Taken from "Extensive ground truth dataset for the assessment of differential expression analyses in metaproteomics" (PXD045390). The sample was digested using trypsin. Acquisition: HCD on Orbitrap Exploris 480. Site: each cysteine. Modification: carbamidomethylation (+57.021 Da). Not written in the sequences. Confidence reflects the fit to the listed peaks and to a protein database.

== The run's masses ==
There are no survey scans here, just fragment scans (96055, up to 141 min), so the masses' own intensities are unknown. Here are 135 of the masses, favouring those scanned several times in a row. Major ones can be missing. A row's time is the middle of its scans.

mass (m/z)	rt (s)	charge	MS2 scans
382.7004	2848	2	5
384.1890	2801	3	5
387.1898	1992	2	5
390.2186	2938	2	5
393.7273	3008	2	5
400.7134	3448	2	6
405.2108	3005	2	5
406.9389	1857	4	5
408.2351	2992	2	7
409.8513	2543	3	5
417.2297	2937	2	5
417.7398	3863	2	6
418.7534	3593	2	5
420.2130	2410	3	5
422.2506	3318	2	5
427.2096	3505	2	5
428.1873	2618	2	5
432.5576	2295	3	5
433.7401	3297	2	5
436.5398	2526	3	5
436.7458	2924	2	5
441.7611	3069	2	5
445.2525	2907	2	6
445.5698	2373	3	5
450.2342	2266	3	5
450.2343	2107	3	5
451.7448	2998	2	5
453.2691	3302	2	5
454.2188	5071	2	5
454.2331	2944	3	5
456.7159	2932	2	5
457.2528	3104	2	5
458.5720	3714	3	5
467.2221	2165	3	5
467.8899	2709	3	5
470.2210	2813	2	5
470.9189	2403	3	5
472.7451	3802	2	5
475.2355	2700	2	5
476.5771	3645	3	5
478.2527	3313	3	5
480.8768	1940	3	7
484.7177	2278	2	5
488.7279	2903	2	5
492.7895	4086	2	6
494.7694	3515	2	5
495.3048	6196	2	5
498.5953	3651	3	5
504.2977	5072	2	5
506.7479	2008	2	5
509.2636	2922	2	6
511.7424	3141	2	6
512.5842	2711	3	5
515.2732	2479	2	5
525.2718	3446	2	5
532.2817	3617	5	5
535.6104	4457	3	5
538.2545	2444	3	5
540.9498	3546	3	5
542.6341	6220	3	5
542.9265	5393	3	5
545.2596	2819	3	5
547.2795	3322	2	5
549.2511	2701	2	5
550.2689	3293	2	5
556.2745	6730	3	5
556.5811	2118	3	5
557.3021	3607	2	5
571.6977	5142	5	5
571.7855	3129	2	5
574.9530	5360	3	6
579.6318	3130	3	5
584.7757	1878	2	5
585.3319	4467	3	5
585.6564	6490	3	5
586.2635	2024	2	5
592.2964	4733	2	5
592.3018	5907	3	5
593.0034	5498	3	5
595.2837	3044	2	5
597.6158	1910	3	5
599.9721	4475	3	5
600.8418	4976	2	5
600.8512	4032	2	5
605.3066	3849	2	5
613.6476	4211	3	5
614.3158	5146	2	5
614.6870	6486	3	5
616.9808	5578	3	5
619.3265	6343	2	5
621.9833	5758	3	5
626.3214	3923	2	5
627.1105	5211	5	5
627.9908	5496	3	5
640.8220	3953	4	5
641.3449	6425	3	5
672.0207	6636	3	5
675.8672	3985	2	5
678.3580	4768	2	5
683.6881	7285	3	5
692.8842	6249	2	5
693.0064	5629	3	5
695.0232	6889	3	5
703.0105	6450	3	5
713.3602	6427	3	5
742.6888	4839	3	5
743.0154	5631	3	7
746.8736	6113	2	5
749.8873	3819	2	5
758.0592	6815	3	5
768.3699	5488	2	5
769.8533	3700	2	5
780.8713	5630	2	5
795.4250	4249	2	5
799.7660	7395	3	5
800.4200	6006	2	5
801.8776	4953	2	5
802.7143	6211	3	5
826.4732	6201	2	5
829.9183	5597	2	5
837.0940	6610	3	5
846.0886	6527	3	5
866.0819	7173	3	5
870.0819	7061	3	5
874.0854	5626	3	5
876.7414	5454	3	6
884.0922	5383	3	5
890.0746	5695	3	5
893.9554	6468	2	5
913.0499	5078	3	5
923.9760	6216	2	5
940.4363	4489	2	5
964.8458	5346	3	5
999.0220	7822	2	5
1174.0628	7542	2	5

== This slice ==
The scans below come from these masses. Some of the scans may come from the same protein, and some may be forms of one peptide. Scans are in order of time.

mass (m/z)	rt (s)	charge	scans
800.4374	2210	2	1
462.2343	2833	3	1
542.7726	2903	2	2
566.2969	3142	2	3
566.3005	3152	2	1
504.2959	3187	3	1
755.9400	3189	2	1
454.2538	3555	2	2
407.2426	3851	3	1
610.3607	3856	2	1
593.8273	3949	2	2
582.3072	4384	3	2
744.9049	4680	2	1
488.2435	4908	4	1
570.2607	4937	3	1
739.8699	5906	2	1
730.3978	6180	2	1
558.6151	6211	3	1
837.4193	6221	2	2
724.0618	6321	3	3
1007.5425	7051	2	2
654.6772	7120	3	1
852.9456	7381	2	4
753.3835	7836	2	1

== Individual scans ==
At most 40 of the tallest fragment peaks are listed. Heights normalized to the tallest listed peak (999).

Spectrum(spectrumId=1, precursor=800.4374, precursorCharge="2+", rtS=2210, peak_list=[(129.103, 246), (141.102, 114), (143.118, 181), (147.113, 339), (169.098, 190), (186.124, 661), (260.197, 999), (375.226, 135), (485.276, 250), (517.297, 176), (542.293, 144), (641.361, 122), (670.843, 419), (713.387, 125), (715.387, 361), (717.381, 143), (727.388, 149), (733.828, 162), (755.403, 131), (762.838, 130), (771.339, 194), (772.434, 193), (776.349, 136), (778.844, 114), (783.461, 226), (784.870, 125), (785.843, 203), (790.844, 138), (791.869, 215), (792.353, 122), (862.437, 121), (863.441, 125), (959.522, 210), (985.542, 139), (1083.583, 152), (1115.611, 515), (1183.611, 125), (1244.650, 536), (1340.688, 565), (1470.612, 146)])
Candidate: none found

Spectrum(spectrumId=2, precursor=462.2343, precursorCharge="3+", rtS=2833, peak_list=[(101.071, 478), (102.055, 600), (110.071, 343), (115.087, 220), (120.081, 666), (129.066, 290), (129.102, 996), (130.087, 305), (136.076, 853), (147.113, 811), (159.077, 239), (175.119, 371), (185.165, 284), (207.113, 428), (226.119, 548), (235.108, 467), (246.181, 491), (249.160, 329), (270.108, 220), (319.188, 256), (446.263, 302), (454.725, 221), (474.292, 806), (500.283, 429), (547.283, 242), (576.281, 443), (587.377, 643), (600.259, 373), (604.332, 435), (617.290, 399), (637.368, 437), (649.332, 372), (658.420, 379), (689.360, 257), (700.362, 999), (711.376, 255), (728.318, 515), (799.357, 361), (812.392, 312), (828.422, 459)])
Candidate: no confident match

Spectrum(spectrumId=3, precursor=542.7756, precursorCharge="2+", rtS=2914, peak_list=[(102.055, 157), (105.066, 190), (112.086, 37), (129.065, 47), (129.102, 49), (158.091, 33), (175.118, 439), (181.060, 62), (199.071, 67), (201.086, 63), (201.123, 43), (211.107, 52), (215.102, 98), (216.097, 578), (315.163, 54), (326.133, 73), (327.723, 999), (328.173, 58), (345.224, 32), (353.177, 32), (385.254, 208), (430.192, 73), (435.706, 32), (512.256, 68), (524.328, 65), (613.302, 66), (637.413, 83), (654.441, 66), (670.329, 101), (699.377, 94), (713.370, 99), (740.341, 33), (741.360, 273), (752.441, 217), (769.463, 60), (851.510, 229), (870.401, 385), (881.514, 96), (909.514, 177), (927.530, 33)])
Candidate: not identified

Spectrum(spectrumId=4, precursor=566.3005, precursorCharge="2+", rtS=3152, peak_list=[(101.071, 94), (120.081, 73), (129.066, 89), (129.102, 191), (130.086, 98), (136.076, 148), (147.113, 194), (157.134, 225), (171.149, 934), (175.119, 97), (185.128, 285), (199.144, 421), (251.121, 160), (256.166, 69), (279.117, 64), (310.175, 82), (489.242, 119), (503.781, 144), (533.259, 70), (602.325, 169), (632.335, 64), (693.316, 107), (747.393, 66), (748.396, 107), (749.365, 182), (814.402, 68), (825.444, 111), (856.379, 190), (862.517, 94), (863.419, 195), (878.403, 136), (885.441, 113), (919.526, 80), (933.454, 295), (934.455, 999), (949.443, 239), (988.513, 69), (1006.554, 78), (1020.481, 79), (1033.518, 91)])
Candidate: VVADTIDEAAK
How sure: strong
Source protein: Conserved hypothetical exported protein (pRL120290, Q1M4H0, Rhizobium johnstonii)
Ion assignments: [(129.102, "y1-H2O"), (130.086, "y1-NH3"), (147.113, "y1"), (171.149, "a2"), (199.144, "b2"), (533.259, "y5"), (747.393, "y7"), (933.454, "y9")]
Another precursor seems to contribute: LAAEM(+15.99)LENAR, charge 2, m/z 567.28; its peaks: y1 175.119, b2 185.128, b3 256.166, y4 489.242, y5 602.325, y6 749.365, y7 878.403, y8 949.443, y9 1020.481

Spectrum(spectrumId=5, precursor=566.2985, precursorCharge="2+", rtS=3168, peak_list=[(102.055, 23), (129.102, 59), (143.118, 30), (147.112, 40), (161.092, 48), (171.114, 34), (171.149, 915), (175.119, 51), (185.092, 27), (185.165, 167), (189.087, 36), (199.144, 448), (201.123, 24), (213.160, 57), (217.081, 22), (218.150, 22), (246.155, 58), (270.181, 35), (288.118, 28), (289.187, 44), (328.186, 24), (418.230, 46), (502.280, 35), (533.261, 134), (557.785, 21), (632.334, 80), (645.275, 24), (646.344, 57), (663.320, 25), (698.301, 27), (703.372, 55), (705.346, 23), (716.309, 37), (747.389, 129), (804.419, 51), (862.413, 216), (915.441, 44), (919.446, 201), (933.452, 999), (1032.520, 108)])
Same precursor as scan 4 and at about the same time. The peaks in common include scan 4's b2, y1, y5, y7 and y9.
Candidate: VVADTIDEAAK
How sure: very strong
Source protein: Conserved hypothetical exported protein (pRL120290, Q1M4H0, Rhizobium johnstonii)
Ion assignments: [(102.055, "Imm-E"), (129.102, "y1-H2O"), (143.118, "int VA-CO"), (147.112, "y1"), (171.114, "int VA"), (171.149, "a2"), (189.087, "int DT-CO"), (199.144, "b2"), (201.123, "y2-NH3"), (217.081, "int DT"), (218.150, "y2"), (270.181, "b3"), (288.118, "int ADT"), (289.187, "y3"), (418.230, "y4"), (533.261, "y5"), (557.785, "prec-NH3 2+"), (646.344, "y6"), (747.389, "y7"), (862.413, "y8"), (915.441, "y9-H2O"), (933.452, "y9"), (1032.520, "y10")]

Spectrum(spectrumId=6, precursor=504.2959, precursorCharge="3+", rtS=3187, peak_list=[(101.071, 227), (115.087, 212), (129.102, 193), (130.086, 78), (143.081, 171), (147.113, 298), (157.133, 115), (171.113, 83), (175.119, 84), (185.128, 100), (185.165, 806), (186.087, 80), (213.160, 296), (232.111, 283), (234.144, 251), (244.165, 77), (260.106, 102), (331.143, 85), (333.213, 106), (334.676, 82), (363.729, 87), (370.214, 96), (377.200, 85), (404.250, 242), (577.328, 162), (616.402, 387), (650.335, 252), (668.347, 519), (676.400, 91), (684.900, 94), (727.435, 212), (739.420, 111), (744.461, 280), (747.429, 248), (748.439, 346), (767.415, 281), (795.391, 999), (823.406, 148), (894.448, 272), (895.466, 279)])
Candidate: AAGRPAGSVQLVAVSK
How sure: very strong
Source protein: Pyridoxal phosphate homeostasis protein (RL4731, Q1MA26, Rhizobium johnstonii)
Ion assignments: [(101.071, "Imm-Q"), (115.087, "a2"), (129.102, "y1-H2O"), (130.086, "y1-NH3"), (143.081, "b2"), (147.113, "y1"), (171.113, "int VA"), (185.165, "int LV-CO"), (213.160, "int LV"), (234.144, "y2"), (333.213, "y3"), (334.676, "b8 2+"), (363.729, "y7-H2O 2+"), (404.250, "y4"), (616.402, "y6"), (650.335, "b8-H2O"), (668.347, "b8"), (684.900, "y14 2+"), (727.435, "y7-NH3"), (739.420, "a9"), (744.461, "y7"), (767.415, "b9"), (895.466, "b10")]

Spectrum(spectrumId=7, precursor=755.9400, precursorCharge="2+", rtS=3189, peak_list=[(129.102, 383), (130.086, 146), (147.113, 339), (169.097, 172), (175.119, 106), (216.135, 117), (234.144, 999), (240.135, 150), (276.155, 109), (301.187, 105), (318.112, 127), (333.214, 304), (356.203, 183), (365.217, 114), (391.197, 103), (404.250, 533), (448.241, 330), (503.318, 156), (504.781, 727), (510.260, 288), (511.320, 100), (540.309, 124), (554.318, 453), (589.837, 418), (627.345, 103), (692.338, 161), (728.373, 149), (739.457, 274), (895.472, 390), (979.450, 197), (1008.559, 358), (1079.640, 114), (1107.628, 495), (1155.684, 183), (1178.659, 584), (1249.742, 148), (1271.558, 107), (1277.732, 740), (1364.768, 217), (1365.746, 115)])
The same neutral mass as scan 6, at another charge and at about the same time. Recurring here: that scan's b10, y1, y2, y3 and y4.
Candidate: AAGRPAGSVQLVAVSK
How sure: strong
Source protein: Pyridoxal phosphate homeostasis protein (RL4731, Q1MA26, Rhizobium johnstonii)
Ion assignments: [(129.102, "y1-H2O"), (130.086, "y1-NH3"), (147.113, "y1"), (169.097, "int PA"), (216.135, "y2-H2O"), (234.144, "y2"), (333.214, "y3"), (356.203, "b4"), (404.250, "y4"), (448.241, "b10 2+"), (503.318, "y5"), (504.781, "b11 2+"), (554.318, "b12 2+"), (589.837, "b13 2+"), (895.472, "b10"), (1008.559, "b11"), (1107.628, "b12"), (1155.684, "y12"), (1178.659, "b13"), (1249.742, "a14"), (1277.732, "b14"), (1364.768, "b15")]

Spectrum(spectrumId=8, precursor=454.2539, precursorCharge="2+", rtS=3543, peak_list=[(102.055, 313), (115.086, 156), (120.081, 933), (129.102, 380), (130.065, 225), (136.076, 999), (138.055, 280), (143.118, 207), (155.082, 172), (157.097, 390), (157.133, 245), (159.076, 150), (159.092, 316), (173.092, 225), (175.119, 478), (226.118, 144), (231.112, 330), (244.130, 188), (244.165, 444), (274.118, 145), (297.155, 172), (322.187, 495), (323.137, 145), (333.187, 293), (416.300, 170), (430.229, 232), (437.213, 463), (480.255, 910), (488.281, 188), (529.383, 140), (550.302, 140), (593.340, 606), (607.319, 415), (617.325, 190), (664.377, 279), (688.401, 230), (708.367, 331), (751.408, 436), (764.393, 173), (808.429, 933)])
Candidate: VGSAIFGTR
How sure: very strong
Source protein: Pyridoxal phosphate homeostasis protein (RL4731, Q1MA26, Rhizobium johnstonii)
Ion assignments: [(120.081, "Imm-F"), (129.102, "a2"), (157.097, "b2"), (159.076, "int SA"), (175.119, "y1"), (226.118, "b3-H2O"), (244.130, "b3"), (297.155, "b4-H2O"), (333.187, "y3"), (480.255, "y4"), (593.340, "y5"), (664.377, "y6"), (751.408, "y7"), (808.429, "y8")]
Another precursor seems to contribute: EATGIDFR, charge 2, m/z 454.73; its peaks: y2 322.187, y3 437.213, y4 550.302, y5 607.319, y6 708.367

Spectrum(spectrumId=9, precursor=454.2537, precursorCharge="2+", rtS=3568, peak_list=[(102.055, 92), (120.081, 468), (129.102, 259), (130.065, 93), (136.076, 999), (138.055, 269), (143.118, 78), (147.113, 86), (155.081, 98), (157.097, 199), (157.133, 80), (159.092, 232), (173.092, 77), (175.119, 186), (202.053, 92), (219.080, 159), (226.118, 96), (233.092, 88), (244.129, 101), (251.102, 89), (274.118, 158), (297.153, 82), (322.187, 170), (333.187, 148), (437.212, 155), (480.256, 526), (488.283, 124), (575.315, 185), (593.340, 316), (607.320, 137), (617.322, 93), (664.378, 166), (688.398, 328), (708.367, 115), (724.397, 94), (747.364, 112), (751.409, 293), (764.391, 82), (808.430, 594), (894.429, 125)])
Same precursor as scan 8 and at about the same time. Shared peaks include scan 8's b3, y1, y3, y4, y5, y6, y7 and y8.
Candidate: VGSAIFGTR
How sure: very strong
Source protein: Pyridoxal phosphate homeostasis protein (RL4731, Q1MA26, Rhizobium johnstonii)
Ion assignments: [(120.081, "Imm-F"), (129.102, "a2"), (157.097, "b2"), (175.119, "y1"), (226.118, "b3-H2O"), (244.129, "b3"), (297.153, "b4-H2O"), (333.187, "y3"), (480.256, "y4"), (575.315, "b6"), (593.340, "y5"), (664.378, "y6"), (751.409, "y7"), (808.430, "y8")]

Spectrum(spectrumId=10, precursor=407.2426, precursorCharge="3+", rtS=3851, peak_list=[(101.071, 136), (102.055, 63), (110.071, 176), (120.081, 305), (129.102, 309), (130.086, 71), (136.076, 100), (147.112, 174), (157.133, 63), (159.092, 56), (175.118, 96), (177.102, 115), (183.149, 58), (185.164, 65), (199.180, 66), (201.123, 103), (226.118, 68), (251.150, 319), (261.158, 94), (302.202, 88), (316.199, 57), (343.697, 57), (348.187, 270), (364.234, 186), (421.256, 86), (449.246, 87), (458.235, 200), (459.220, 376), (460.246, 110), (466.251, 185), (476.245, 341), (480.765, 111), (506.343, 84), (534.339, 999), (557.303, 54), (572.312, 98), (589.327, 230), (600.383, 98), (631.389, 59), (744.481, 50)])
Candidate: LHLIGPLQSNK
How sure: very strong
Source protein: Pyridoxal phosphate homeostasis protein (RL4731, Q1MA26, Rhizobium johnstonii)
Ion assignments: [(101.071, "Imm-Q"), (110.071, "Imm-H"), (129.102, "y1-H2O"), (130.086, "y1-NH3"), (147.112, "y1"), (251.150, "b2"), (261.158, "y2"), (316.199, "b6 2+"), (343.697, "y6 2+"), (348.187, "y3"), (364.234, "b3"), (421.256, "int HLIG"), (458.235, "y4-H2O"), (459.220, "y4-NH3"), (476.245, "y4"), (506.343, "a5"), (534.339, "b5"), (589.327, "y5"), (631.389, "b6"), (744.481, "b7")]

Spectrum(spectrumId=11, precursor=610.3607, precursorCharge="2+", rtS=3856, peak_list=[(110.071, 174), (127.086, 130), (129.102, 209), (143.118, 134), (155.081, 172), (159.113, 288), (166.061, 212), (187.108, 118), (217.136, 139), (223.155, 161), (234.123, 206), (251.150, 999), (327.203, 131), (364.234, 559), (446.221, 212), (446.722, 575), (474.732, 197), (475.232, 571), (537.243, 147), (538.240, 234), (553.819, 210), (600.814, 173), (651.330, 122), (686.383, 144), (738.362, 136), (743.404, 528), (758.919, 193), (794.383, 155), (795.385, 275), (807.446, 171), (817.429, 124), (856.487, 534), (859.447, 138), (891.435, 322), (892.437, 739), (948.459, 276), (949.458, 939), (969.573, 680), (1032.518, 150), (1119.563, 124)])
Candidate: LHLIGPLQSNK
How sure: very strong
Source protein: Pyridoxal phosphate homeostasis protein (RL4731, Q1MA26, Rhizobium johnstonii)
Ion assignments: [(110.071, "Imm-H"), (129.102, "y1-H2O"), (223.155, "a2"), (251.150, "b2"), (364.234, "b3"), (553.819, "y10 2+"), (686.383, "y6"), (743.404, "y7"), (856.487, "y8"), (969.573, "y9")]
Another precursor seems to contribute: VGIGPGSICTTR, charge 2, m/z 609.32; its peaks: b4 327.203, y4 537.243, y7 794.383, y8 891.435, y9 948.459

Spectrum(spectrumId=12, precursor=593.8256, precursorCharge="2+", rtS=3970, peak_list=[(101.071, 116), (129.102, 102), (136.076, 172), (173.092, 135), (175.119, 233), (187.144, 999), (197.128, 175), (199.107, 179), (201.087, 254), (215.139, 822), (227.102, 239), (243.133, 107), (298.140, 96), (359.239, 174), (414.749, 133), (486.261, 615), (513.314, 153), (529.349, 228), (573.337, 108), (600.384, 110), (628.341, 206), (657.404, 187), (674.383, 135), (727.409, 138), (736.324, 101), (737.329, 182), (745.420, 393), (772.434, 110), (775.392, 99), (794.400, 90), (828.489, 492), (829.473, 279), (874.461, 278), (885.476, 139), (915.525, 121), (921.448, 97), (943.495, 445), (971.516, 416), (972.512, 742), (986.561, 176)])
Candidate: AEASPTASLLAR
How sure: strong
Source protein: Transcriptional regulator (RL0256, Q1MMQ6, Rhizobium johnstonii)
Ion assignments: [(173.092, "a2"), (175.119, "y1"), (201.087, "b2"), (359.239, "y3"), (414.749, "y8 2+"), (828.489, "y8"), (915.525, "y9"), (986.561, "y10")]
Another precursor seems to contribute: TLPEATGEVIR, charge 2, m/z 593.33; its peaks: b2 215.139, y5 573.337, y6 674.383, y7 745.420, y8 874.461, y9 971.516

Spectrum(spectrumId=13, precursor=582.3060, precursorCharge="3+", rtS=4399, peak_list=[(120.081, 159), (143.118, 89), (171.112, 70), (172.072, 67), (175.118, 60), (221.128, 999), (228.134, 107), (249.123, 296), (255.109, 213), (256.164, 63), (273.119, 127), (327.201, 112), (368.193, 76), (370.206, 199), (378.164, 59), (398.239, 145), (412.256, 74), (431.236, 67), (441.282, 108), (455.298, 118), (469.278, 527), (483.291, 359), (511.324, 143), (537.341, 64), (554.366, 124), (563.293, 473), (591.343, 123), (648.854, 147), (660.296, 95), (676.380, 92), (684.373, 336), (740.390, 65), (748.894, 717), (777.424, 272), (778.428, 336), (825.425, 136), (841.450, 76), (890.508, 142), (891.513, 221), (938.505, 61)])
Candidate: TFEADAIRPAIEAGQR
How sure: strong
Source protein: Pyridoxal phosphate homeostasis protein (RL4731, Q1MA26, Rhizobium johnstonii)
Ion assignments: [(120.081, "Imm-F"), (175.118, "y1"), (221.128, "a2"), (249.123, "b2"), (378.164, "b3"), (431.236, "y4"), (591.343, "y11 2+"), (648.854, "y12 2+"), (684.373, "y13 2+"), (748.894, "y14 2+"), (841.450, "y8")]
Another precursor seems to contribute: NGTITIPYAGR, charge 2, m/z 581.82; its peaks: b2 172.072, b3 273.119, y5 563.293, y6 676.380, y7 777.424, y8 890.508

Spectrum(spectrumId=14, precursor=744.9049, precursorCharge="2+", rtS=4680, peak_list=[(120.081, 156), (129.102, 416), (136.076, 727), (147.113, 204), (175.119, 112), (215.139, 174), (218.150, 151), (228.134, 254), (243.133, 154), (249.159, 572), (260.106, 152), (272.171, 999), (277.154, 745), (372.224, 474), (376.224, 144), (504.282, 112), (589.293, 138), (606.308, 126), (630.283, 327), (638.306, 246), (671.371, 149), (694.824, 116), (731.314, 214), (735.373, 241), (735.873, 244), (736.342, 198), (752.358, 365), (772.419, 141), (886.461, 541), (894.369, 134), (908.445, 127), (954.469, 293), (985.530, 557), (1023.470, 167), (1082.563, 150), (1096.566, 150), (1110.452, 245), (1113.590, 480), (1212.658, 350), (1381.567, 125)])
Candidate: LYVQVNTGLEPQK
How sure: very strong
Source protein: Pyridoxal phosphate homeostasis protein (RL4731, Q1MA26, Rhizobium johnstonii)
Ion assignments: [(129.102, "y1-H2O"), (136.076, "Imm-Y"), (147.113, "y1"), (215.139, "int LE-CO"), (228.134, "int VQ"), (243.133, "int LE"), (249.159, "a2"), (277.154, "b2"), (372.224, "y3"), (376.224, "b3"), (504.282, "b4"), (671.371, "y6"), (772.419, "y7"), (886.461, "y8"), (985.530, "y9"), (1096.566, "y10-NH3"), (1113.590, "y10"), (1212.658, "y11")]
Another precursor seems to contribute: ADRCDIYTDVDGVYTTDPR, charge 3, m/z 744.67; its peaks: y1 175.119, y2 272.171, y5 589.293, b6 731.314, y6 752.358, y8 908.445, y9 1023.470, b9 1110.452, b12 1381.567

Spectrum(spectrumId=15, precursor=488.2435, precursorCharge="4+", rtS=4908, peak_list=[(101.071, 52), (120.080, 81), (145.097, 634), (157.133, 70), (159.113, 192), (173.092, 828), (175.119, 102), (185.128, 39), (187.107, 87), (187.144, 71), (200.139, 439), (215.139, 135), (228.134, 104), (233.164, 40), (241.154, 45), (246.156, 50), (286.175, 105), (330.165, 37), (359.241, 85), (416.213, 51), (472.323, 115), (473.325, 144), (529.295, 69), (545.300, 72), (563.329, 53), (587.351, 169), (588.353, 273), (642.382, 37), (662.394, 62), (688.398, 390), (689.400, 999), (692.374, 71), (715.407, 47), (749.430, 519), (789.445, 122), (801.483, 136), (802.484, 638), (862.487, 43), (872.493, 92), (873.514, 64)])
Candidate: no reliable match
Several fragments fit a peptide of similar m/z: TAITDIIAR, charge 2, m/z 487.29; its peaks: b2 173.092, y1 175.119, y2 246.156, b3 286.175, y3 359.241, y4 472.323, y5 587.351, y6 688.398, y7 801.483

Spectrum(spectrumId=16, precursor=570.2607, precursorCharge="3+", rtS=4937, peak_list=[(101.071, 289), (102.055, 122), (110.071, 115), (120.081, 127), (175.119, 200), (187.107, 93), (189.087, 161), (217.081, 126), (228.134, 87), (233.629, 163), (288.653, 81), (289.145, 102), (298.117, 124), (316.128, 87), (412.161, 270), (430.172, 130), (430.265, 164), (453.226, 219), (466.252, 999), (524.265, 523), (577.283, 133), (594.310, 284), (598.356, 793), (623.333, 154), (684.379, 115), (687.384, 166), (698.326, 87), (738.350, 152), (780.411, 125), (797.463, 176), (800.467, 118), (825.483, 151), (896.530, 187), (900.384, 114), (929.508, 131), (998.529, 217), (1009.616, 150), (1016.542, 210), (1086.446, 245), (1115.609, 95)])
Candidate: AGFAHDVSDADVAFMR
How sure: strong
Source protein: Conserved hypothetical exported protein (pRL120290, Q1M4H0, Rhizobium johnstonii)
Ion assignments: [(101.071, "a2"), (110.071, "Imm-H"), (120.081, "Imm-F"), (175.119, "y1"), (453.226, "y3"), (524.265, "y4"), (623.333, "y5"), (698.326, "b7"), (900.384, "b9"), (1086.446, "b11")]
Another precursor seems to contribute: SENAAGAVIVISSHVVR, charge 3, m/z 570.31; its peaks: b2 217.081, y6 684.379, y7 797.463, y8 896.530, y9 1009.616

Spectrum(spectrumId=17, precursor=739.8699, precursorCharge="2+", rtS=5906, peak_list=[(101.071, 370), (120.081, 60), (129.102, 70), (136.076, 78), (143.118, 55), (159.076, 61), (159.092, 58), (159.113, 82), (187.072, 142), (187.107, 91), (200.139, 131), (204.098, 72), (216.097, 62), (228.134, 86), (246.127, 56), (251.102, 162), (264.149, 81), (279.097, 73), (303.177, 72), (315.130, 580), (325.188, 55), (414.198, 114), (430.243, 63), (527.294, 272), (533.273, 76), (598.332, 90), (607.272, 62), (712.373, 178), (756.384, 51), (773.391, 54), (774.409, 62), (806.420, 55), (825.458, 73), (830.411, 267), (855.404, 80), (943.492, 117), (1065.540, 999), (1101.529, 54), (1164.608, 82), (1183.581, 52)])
Candidate: DAQVPINMSAFGTK
How sure: strong
Source protein: Conserved hypothetical exported protein (pRL120290, Q1M4H0, Rhizobium johnstonii)
Ion assignments: [(101.071, "Imm-Q"), (120.081, "Imm-F"), (129.102, "y1-H2O"), (159.076, "a2"), (187.072, "b2"), (200.139, "int QV-CO"), (228.134, "int QV"), (315.130, "b3"), (325.188, "int QVP"), (414.198, "b4"), (533.273, "y10 2+"), (855.404, "y8"), (1065.540, "y10"), (1164.608, "y11")]
Another precursor seems to contribute: DYTNLVAEKDGWLNAPPGTR, charge 3, m/z 739.70; its peaks: b2 279.097, y4 430.243, y5 527.294, y6 598.332, b5 607.272, y7 712.373, y8 825.458, y11 1183.581

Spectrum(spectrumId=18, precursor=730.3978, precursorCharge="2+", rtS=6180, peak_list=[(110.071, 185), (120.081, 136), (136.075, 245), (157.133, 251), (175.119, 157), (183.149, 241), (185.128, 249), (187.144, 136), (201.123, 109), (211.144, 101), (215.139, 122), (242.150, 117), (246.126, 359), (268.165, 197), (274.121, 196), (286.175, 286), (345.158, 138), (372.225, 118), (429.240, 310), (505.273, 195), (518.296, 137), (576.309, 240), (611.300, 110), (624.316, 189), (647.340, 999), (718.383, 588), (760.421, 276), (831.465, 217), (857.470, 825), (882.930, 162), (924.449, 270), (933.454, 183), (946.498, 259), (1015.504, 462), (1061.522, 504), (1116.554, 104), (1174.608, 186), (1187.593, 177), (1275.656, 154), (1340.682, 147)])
Candidate: ALTLDDLAAASGVSR
How sure: strong
Source protein: Transcriptional regulator (RL0256, Q1MMQ6, Rhizobium johnstonii)
Ion assignments: [(157.133, "a2"), (175.119, "y1"), (185.128, "b2"), (187.144, "int LT-CO"), (215.139, "int LT"), (268.165, "b3-H2O"), (286.175, "b3"), (505.273, "y5"), (576.309, "y6"), (611.300, "b6-H2O"), (647.340, "y7"), (718.383, "y8"), (831.465, "y9"), (946.498, "y10"), (1061.522, "y11"), (1174.608, "y12"), (1275.656, "y13")]
Another precursor seems to contribute: CIATPDMMPLVGR, charge 2, m/z 730.85; its peaks: b2 274.121, b3 345.158, y9 1015.504, y10 1116.554, y11 1187.593

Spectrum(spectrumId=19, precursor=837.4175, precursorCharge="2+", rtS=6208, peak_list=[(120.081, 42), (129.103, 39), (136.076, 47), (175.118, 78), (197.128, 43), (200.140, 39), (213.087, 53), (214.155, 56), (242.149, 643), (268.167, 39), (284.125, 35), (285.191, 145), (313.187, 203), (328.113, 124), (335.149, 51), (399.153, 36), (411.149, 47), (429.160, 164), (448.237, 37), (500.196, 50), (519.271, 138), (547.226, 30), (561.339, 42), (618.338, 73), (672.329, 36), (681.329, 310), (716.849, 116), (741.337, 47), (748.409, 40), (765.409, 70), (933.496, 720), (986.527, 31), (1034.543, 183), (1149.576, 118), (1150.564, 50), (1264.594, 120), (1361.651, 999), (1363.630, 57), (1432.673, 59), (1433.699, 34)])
Candidate: AGIAPDDTPAFVALCR
How sure: very strong
Source protein: Pyridoxal phosphate homeostasis protein (RL4731, Q1MA26, Rhizobium johnstonii)
Ion assignments: [(120.081, "Imm-F"), (175.118, "y1"), (213.087, "int PD"), (214.155, "a3"), (242.149, "b3"), (284.125, "int APD"), (285.191, "a4"), (313.187, "b4"), (328.113, "int PDD"), (335.149, "y2"), (399.153, "int APDD"), (429.160, "int PDDT"), (448.237, "y3"), (519.271, "y4"), (618.338, "y5"), (672.329, "y12-H2O 2+"), (681.329, "y12 2+"), (716.849, "y13 2+"), (741.337, "b8"), (765.409, "y6"), (933.496, "y8"), (1034.543, "y9"), (1149.576, "y10"), (1264.594, "y11"), (1361.651, "y12")]

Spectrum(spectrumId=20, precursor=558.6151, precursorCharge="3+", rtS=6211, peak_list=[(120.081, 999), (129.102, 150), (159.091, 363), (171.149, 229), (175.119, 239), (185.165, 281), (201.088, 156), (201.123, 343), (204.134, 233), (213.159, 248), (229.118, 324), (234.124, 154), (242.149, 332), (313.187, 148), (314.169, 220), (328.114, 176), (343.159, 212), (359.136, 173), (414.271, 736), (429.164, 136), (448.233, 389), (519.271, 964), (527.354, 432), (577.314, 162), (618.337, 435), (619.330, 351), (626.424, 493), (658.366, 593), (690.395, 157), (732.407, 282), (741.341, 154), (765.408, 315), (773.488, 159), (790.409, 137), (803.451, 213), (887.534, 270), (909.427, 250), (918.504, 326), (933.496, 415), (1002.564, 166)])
Same neutral mass as scan 19, in a different charge state and at about the same time. The peaks in common include that scan's b4, b8, y1, y3, y4, y5, y6 and y8.
Candidate: AGIAPDDTPAFVALCR
How sure: very strong
Source protein: Pyridoxal phosphate homeostasis protein (RL4731, Q1MA26, Rhizobium johnstonii)
Ion assignments: [(120.081, "Imm-F"), (175.119, "y1"), (242.149, "b3"), (313.187, "b4"), (328.114, "int PDD"), (429.164, "int PDDT"), (448.233, "y3"), (519.271, "y4"), (618.337, "y5"), (741.341, "b8"), (765.408, "y6"), (909.427, "b10"), (933.496, "y8")]
Another precursor seems to contribute: LDNFVLPIGK, charge 2, m/z 558.33; its peaks: y2 204.134, b2 229.118, b3 343.159, y4 414.271, y5 527.354, y6 626.424, y7 773.488, y8 887.534, y9 1002.564

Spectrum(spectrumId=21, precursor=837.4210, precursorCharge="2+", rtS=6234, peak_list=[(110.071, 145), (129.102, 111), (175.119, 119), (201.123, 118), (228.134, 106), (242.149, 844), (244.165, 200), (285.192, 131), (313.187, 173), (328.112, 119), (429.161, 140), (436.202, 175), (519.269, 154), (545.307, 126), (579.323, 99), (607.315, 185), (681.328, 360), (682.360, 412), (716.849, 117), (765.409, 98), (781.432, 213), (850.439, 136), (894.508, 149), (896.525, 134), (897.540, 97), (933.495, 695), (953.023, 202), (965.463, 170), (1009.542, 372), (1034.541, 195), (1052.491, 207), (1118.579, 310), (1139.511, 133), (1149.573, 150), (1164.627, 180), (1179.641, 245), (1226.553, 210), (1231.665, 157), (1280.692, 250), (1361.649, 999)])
The same neutral mass as scan 20, in a different charge state and at about the same time. Recurring here: that scan's b3, b4, y1, y4, y6 and y8.
Candidate: AGIAPDDTPAFVALCR
How sure: very strong
Source protein: Pyridoxal phosphate homeostasis protein (RL4731, Q1MA26, Rhizobium johnstonii)
Ion assignments: [(175.119, "y1"), (242.149, "b3"), (285.192, "a4"), (313.187, "b4"), (328.112, "int PDD"), (429.161, "int PDDT"), (519.269, "y4"), (681.328, "y12 2+"), (716.849, "y13 2+"), (765.409, "y6"), (933.495, "y8"), (1034.541, "y9"), (1149.573, "y10"), (1361.649, "y12")]
Another precursor seems to contribute: LQVEHPITEAITGIDLVHEQIR, charge 3, m/z 837.79; its peaks: y4 545.307, b5 607.315, y5 682.360, y6 781.432, y7 894.508, y8 1009.542, b10 1118.579, y10 1179.641, b11 1231.665, y11 1280.692

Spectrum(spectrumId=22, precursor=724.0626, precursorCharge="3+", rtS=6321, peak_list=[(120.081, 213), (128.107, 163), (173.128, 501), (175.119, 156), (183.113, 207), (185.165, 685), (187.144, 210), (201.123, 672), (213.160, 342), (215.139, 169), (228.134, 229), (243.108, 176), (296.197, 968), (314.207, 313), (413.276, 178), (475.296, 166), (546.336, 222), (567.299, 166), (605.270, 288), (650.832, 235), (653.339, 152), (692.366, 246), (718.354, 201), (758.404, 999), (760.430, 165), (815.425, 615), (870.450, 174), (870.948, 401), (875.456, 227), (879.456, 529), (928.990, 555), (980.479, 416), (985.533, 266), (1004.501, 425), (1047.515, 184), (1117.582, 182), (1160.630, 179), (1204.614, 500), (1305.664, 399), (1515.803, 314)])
Candidate: VTIVQNPLTSLEDDVAATKR
How sure: very strong
Source protein: Conserved hypothetical exported protein (pRL120290, Q1M4H0, Rhizobium johnstonii)
Ion assignments: [(173.128, "a2"), (175.119, "y1"), (183.113, "b2-H2O"), (185.165, "int IV-CO"), (187.144, "int TI-CO"), (201.123, "b2"), (213.160, "int IV"), (215.139, "int TI"), (228.134, "int VQ"), (243.108, "int QN"), (296.197, "b3-H2O"), (314.207, "b3"), (413.276, "b4"), (475.296, "y4"), (546.336, "y5"), (653.339, "y12 2+"), (758.404, "y14 2+"), (760.430, "y7"), (815.425, "y15 2+"), (870.450, "y16-H2O 2+"), (870.948, "y16-NH3 2+"), (875.456, "y8"), (879.456, "y16 2+"), (928.990, "y17 2+"), (985.533, "y18 2+"), (1004.501, "y9"), (1117.582, "y10"), (1204.614, "y11"), (1305.664, "y12"), (1515.803, "y14")]

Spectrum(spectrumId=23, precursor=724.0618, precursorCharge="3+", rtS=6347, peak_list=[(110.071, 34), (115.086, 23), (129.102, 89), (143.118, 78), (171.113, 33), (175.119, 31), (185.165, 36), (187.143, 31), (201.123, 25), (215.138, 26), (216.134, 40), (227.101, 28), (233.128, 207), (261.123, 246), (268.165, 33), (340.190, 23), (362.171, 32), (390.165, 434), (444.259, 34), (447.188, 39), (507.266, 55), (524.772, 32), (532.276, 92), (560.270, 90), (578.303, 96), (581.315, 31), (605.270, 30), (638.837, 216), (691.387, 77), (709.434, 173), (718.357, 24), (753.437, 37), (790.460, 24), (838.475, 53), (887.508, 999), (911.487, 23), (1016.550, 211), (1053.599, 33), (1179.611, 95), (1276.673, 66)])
Candidate: VTIVQNPLTSLEDDVAATKR
How sure: weak
Source protein: Conserved hypothetical exported protein (pRL120290, Q1M4H0, Rhizobium johnstonii), if the peptide is right
Ion assignments: [(175.119, "y1"), (201.123, "b2"), (1053.599, "b10")]
Another precursor seems to contribute: GLPYEPVLAANFR, charge 2, m/z 723.89; its peaks: b2 171.113, b3 268.165, y4 507.266, b5 560.270, y5 578.303, y6 691.387, y7 790.460, y8 887.508, y9 1016.550, y10 1179.611, y11 1276.673

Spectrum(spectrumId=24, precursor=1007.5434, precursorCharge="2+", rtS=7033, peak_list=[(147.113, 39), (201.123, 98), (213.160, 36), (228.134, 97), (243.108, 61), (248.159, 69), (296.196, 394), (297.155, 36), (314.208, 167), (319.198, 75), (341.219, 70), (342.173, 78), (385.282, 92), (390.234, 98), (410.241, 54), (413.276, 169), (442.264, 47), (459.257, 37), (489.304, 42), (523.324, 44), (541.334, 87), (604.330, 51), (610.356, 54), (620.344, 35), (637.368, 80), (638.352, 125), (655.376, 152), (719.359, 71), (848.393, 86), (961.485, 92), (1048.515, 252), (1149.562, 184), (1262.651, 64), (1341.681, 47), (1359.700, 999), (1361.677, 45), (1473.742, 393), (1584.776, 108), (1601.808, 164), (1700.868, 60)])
Against scan 22, the neutral mass is about 156.09 Da lighter. Shared peaks include that scan's b2, b3 and b4. Moved by the same mass: that scan's y4 to 319.198 (y3 here), y5 to 390.234 (y4 here), y7 to 604.330 (y6 here), y8 to 719.359 (y7 here), y9 to 848.393 (y8 here).
Candidate: VTIVQNPLTSLEDDVAATK
How sure: very strong
Source protein: Conserved hypothetical exported protein (pRL120290, Q1M4H0, Rhizobium johnstonii)
Ion assignments: [(147.113, "y1"), (201.123, "b2"), (213.160, "int IV"), (228.134, "int VQ"), (243.108, "int QN"), (248.159, "y2"), (296.196, "b3-H2O"), (314.208, "b3"), (319.198, "y3"), (341.219, "int IVQ"), (385.282, "a4"), (390.234, "y4"), (413.276, "b4"), (442.264, "int TIVQ"), (489.304, "y5"), (523.324, "b5-H2O"), (541.334, "b5"), (604.330, "y6"), (637.368, "b6-H2O"), (638.352, "b6-NH3"), (655.376, "b6"), (719.359, "y7"), (848.393, "y8"), (961.485, "y9"), (1048.515, "y10"), (1149.562, "y11"), (1262.651, "y12"), (1341.681, "y13-H2O"), (1359.700, "y13"), (1473.742, "y14"), (1584.776, "y15-NH3"), (1601.808, "y15"), (1700.868, "y16")]

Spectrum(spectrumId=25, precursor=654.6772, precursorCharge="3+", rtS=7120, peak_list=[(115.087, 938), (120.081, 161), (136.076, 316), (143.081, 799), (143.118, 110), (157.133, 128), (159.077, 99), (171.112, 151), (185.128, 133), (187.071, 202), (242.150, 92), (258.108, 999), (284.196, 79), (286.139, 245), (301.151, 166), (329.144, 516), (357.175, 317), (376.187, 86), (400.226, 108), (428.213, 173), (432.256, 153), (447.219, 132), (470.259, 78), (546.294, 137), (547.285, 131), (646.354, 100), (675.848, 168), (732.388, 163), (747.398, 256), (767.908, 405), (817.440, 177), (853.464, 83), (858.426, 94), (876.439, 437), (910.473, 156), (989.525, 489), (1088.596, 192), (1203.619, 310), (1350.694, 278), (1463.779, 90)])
Candidate: AADAVALFDVIETVDREK
How sure: very strong
Source protein: Pyridoxal phosphate homeostasis protein (RL4731, Q1MA26, Rhizobium johnstonii)
Ion assignments: [(115.087, "a2"), (120.081, "Imm-F"), (143.081, "b2"), (143.118, "int AV-CO"), (157.133, "int AL-CO"), (159.077, "int AD-CO"), (171.112, "int AV"), (185.128, "int AL"), (187.071, "int AD"), (242.150, "int AVA"), (258.108, "b3"), (284.196, "int VAL"), (286.139, "int DAV"), (301.151, "a4"), (329.144, "b4"), (357.175, "int ADAV"), (376.187, "int LFD"), (428.213, "b5"), (432.256, "y3"), (547.285, "y4"), (646.354, "y5"), (675.848, "y11 2+"), (732.388, "y12 2+"), (747.398, "y6"), (767.908, "y13 2+"), (817.440, "y14 2+"), (858.426, "y7-H2O"), (876.439, "y7"), (910.473, "y16 2+"), (989.525, "y8"), (1088.596, "y9"), (1203.619, "y10"), (1350.694, "y11"), (1463.779, "y12")]

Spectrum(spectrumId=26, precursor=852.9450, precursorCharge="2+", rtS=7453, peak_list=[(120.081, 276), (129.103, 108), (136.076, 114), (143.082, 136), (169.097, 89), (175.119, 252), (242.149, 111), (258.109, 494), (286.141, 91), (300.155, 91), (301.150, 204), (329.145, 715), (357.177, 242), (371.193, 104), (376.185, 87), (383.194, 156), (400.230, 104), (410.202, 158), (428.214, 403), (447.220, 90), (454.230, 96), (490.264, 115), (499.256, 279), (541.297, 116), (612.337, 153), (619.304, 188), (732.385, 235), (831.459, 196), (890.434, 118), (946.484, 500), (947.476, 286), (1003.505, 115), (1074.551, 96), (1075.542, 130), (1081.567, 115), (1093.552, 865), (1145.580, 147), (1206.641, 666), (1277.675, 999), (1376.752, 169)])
Relative to scan 25, the neutral mass is about 257.13 Da lighter. Shared peaks include scan 25's b2, b3, b4 and b5. Moved by the same mass: that scan's y3 to 175.119 (y1 here), y6 to 490.264 (y4 here), y7 to 619.304 (y5 here), y8 to 732.385 (y6 here), y9 to 831.459 (y7 here).
Candidate: AADAVALFDVIETVDR
How sure: very strong
Source protein: Pyridoxal phosphate homeostasis protein (RL4731, Q1MA26, Rhizobium johnstonii)
Ion assignments: [(120.081, "Imm-F"), (143.082, "b2"), (175.119, "y1"), (242.149, "int AVA"), (258.109, "b3"), (286.141, "int DAV"), (301.150, "a4"), (329.145, "b4"), (357.177, "int ADAV"), (376.185, "int LFD"), (410.202, "b5-H2O"), (428.214, "b5"), (490.264, "y4"), (499.256, "b6"), (612.337, "b7"), (619.304, "y5"), (732.385, "y6"), (831.459, "y7"), (946.484, "y8"), (1075.542, "y9-H2O"), (1093.552, "y9"), (1206.641, "y10"), (1277.675, "y11"), (1376.752, "y12")]

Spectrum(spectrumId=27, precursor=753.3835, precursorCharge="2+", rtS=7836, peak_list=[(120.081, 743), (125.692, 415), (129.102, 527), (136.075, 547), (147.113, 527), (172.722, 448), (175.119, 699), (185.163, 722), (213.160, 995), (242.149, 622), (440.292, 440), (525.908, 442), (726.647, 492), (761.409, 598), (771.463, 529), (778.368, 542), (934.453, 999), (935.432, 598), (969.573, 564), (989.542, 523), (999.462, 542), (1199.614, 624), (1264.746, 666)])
Candidate: none found

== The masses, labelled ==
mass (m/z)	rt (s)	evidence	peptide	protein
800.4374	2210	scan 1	unknown	-
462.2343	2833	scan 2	unknown	-
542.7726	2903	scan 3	unknown	-
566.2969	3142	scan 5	VVADTIDEAAK	Conserved hypothetical exported protein (Q1M4H0)
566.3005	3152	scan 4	VVADTIDEAAK	Conserved hypothetical exported protein (Q1M4H0)
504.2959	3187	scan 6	AAGRPAGSVQLVAVSK	Pyridoxal phosphate homeostasis protein (Q1MA26)
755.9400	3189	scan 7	AAGRPAGSVQLVAVSK	Pyridoxal phosphate homeostasis protein (Q1MA26)
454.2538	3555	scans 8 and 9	VGSAIFGTR	Pyridoxal phosphate homeostasis protein (Q1MA26)
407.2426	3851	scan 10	LHLIGPLQSNK	Pyridoxal phosphate homeostasis protein (Q1MA26)
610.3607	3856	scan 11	LHLIGPLQSNK	Pyridoxal phosphate homeostasis protein (Q1MA26)
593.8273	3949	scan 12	AEASPTASLLAR	Transcriptional regulator (Q1MMQ6)
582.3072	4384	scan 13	TFEADAIRPAIEAGQR	Pyridoxal phosphate homeostasis protein (Q1MA26)
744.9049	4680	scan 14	LYVQVNTGLEPQK	Pyridoxal phosphate homeostasis protein (Q1MA26)
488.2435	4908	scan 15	unknown	-
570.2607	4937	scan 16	AGFAHDVSDADVAFMR	Conserved hypothetical exported protein (Q1M4H0)
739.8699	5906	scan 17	DAQVPINMSAFGTK	Conserved hypothetical exported protein (Q1M4H0)
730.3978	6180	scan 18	ALTLDDLAAASGVSR	Transcriptional regulator (Q1MMQ6)
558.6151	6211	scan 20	AGIAPDDTPAFVALCR	Pyridoxal phosphate homeostasis protein (Q1MA26)
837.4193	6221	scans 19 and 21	AGIAPDDTPAFVALCR	Pyridoxal phosphate homeostasis protein (Q1MA26)
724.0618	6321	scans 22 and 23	VTIVQNPLTSLEDDVAATKR	Conserved hypothetical exported protein (Q1M4H0)
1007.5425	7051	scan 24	VTIVQNPLTSLEDDVAATK	Conserved hypothetical exported protein (Q1M4H0)
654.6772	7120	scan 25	AADAVALFDVIETVDREK	Pyridoxal phosphate homeostasis protein (Q1MA26)
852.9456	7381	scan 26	AADAVALFDVIETVDR	Pyridoxal phosphate homeostasis protein (Q1MA26)
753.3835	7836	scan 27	unknown	-

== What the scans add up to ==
- Scans 4, 5, 16, 17, 22 and 24: 5 peptides of Conserved hypothetical exported protein (pRL120290, Q1M4H0, Rhizobium johnstonii). These scans cover residues 67-86, 165-194 and 248-258 of its 265 residues. Scan 23 may belong here too.
- Scans 6, 7, 8, 9, 10, 11, 13, 14, 19, 20, 21, 25 and 26: 8 peptides of Pyridoxal phosphate homeostasis protein (RL4731, Q1MA26, Rhizobium johnstonii). These scans cover residues 20-51, 77-105, 123-151 and 211-219 of its 219 residues.
- Scans 12 and 18: 2 peptides of Transcriptional regulator (RL0256, Q1MMQ6, Rhizobium johnstonii). These scans cover residues 25-39 and 48-59 of its 192 residues.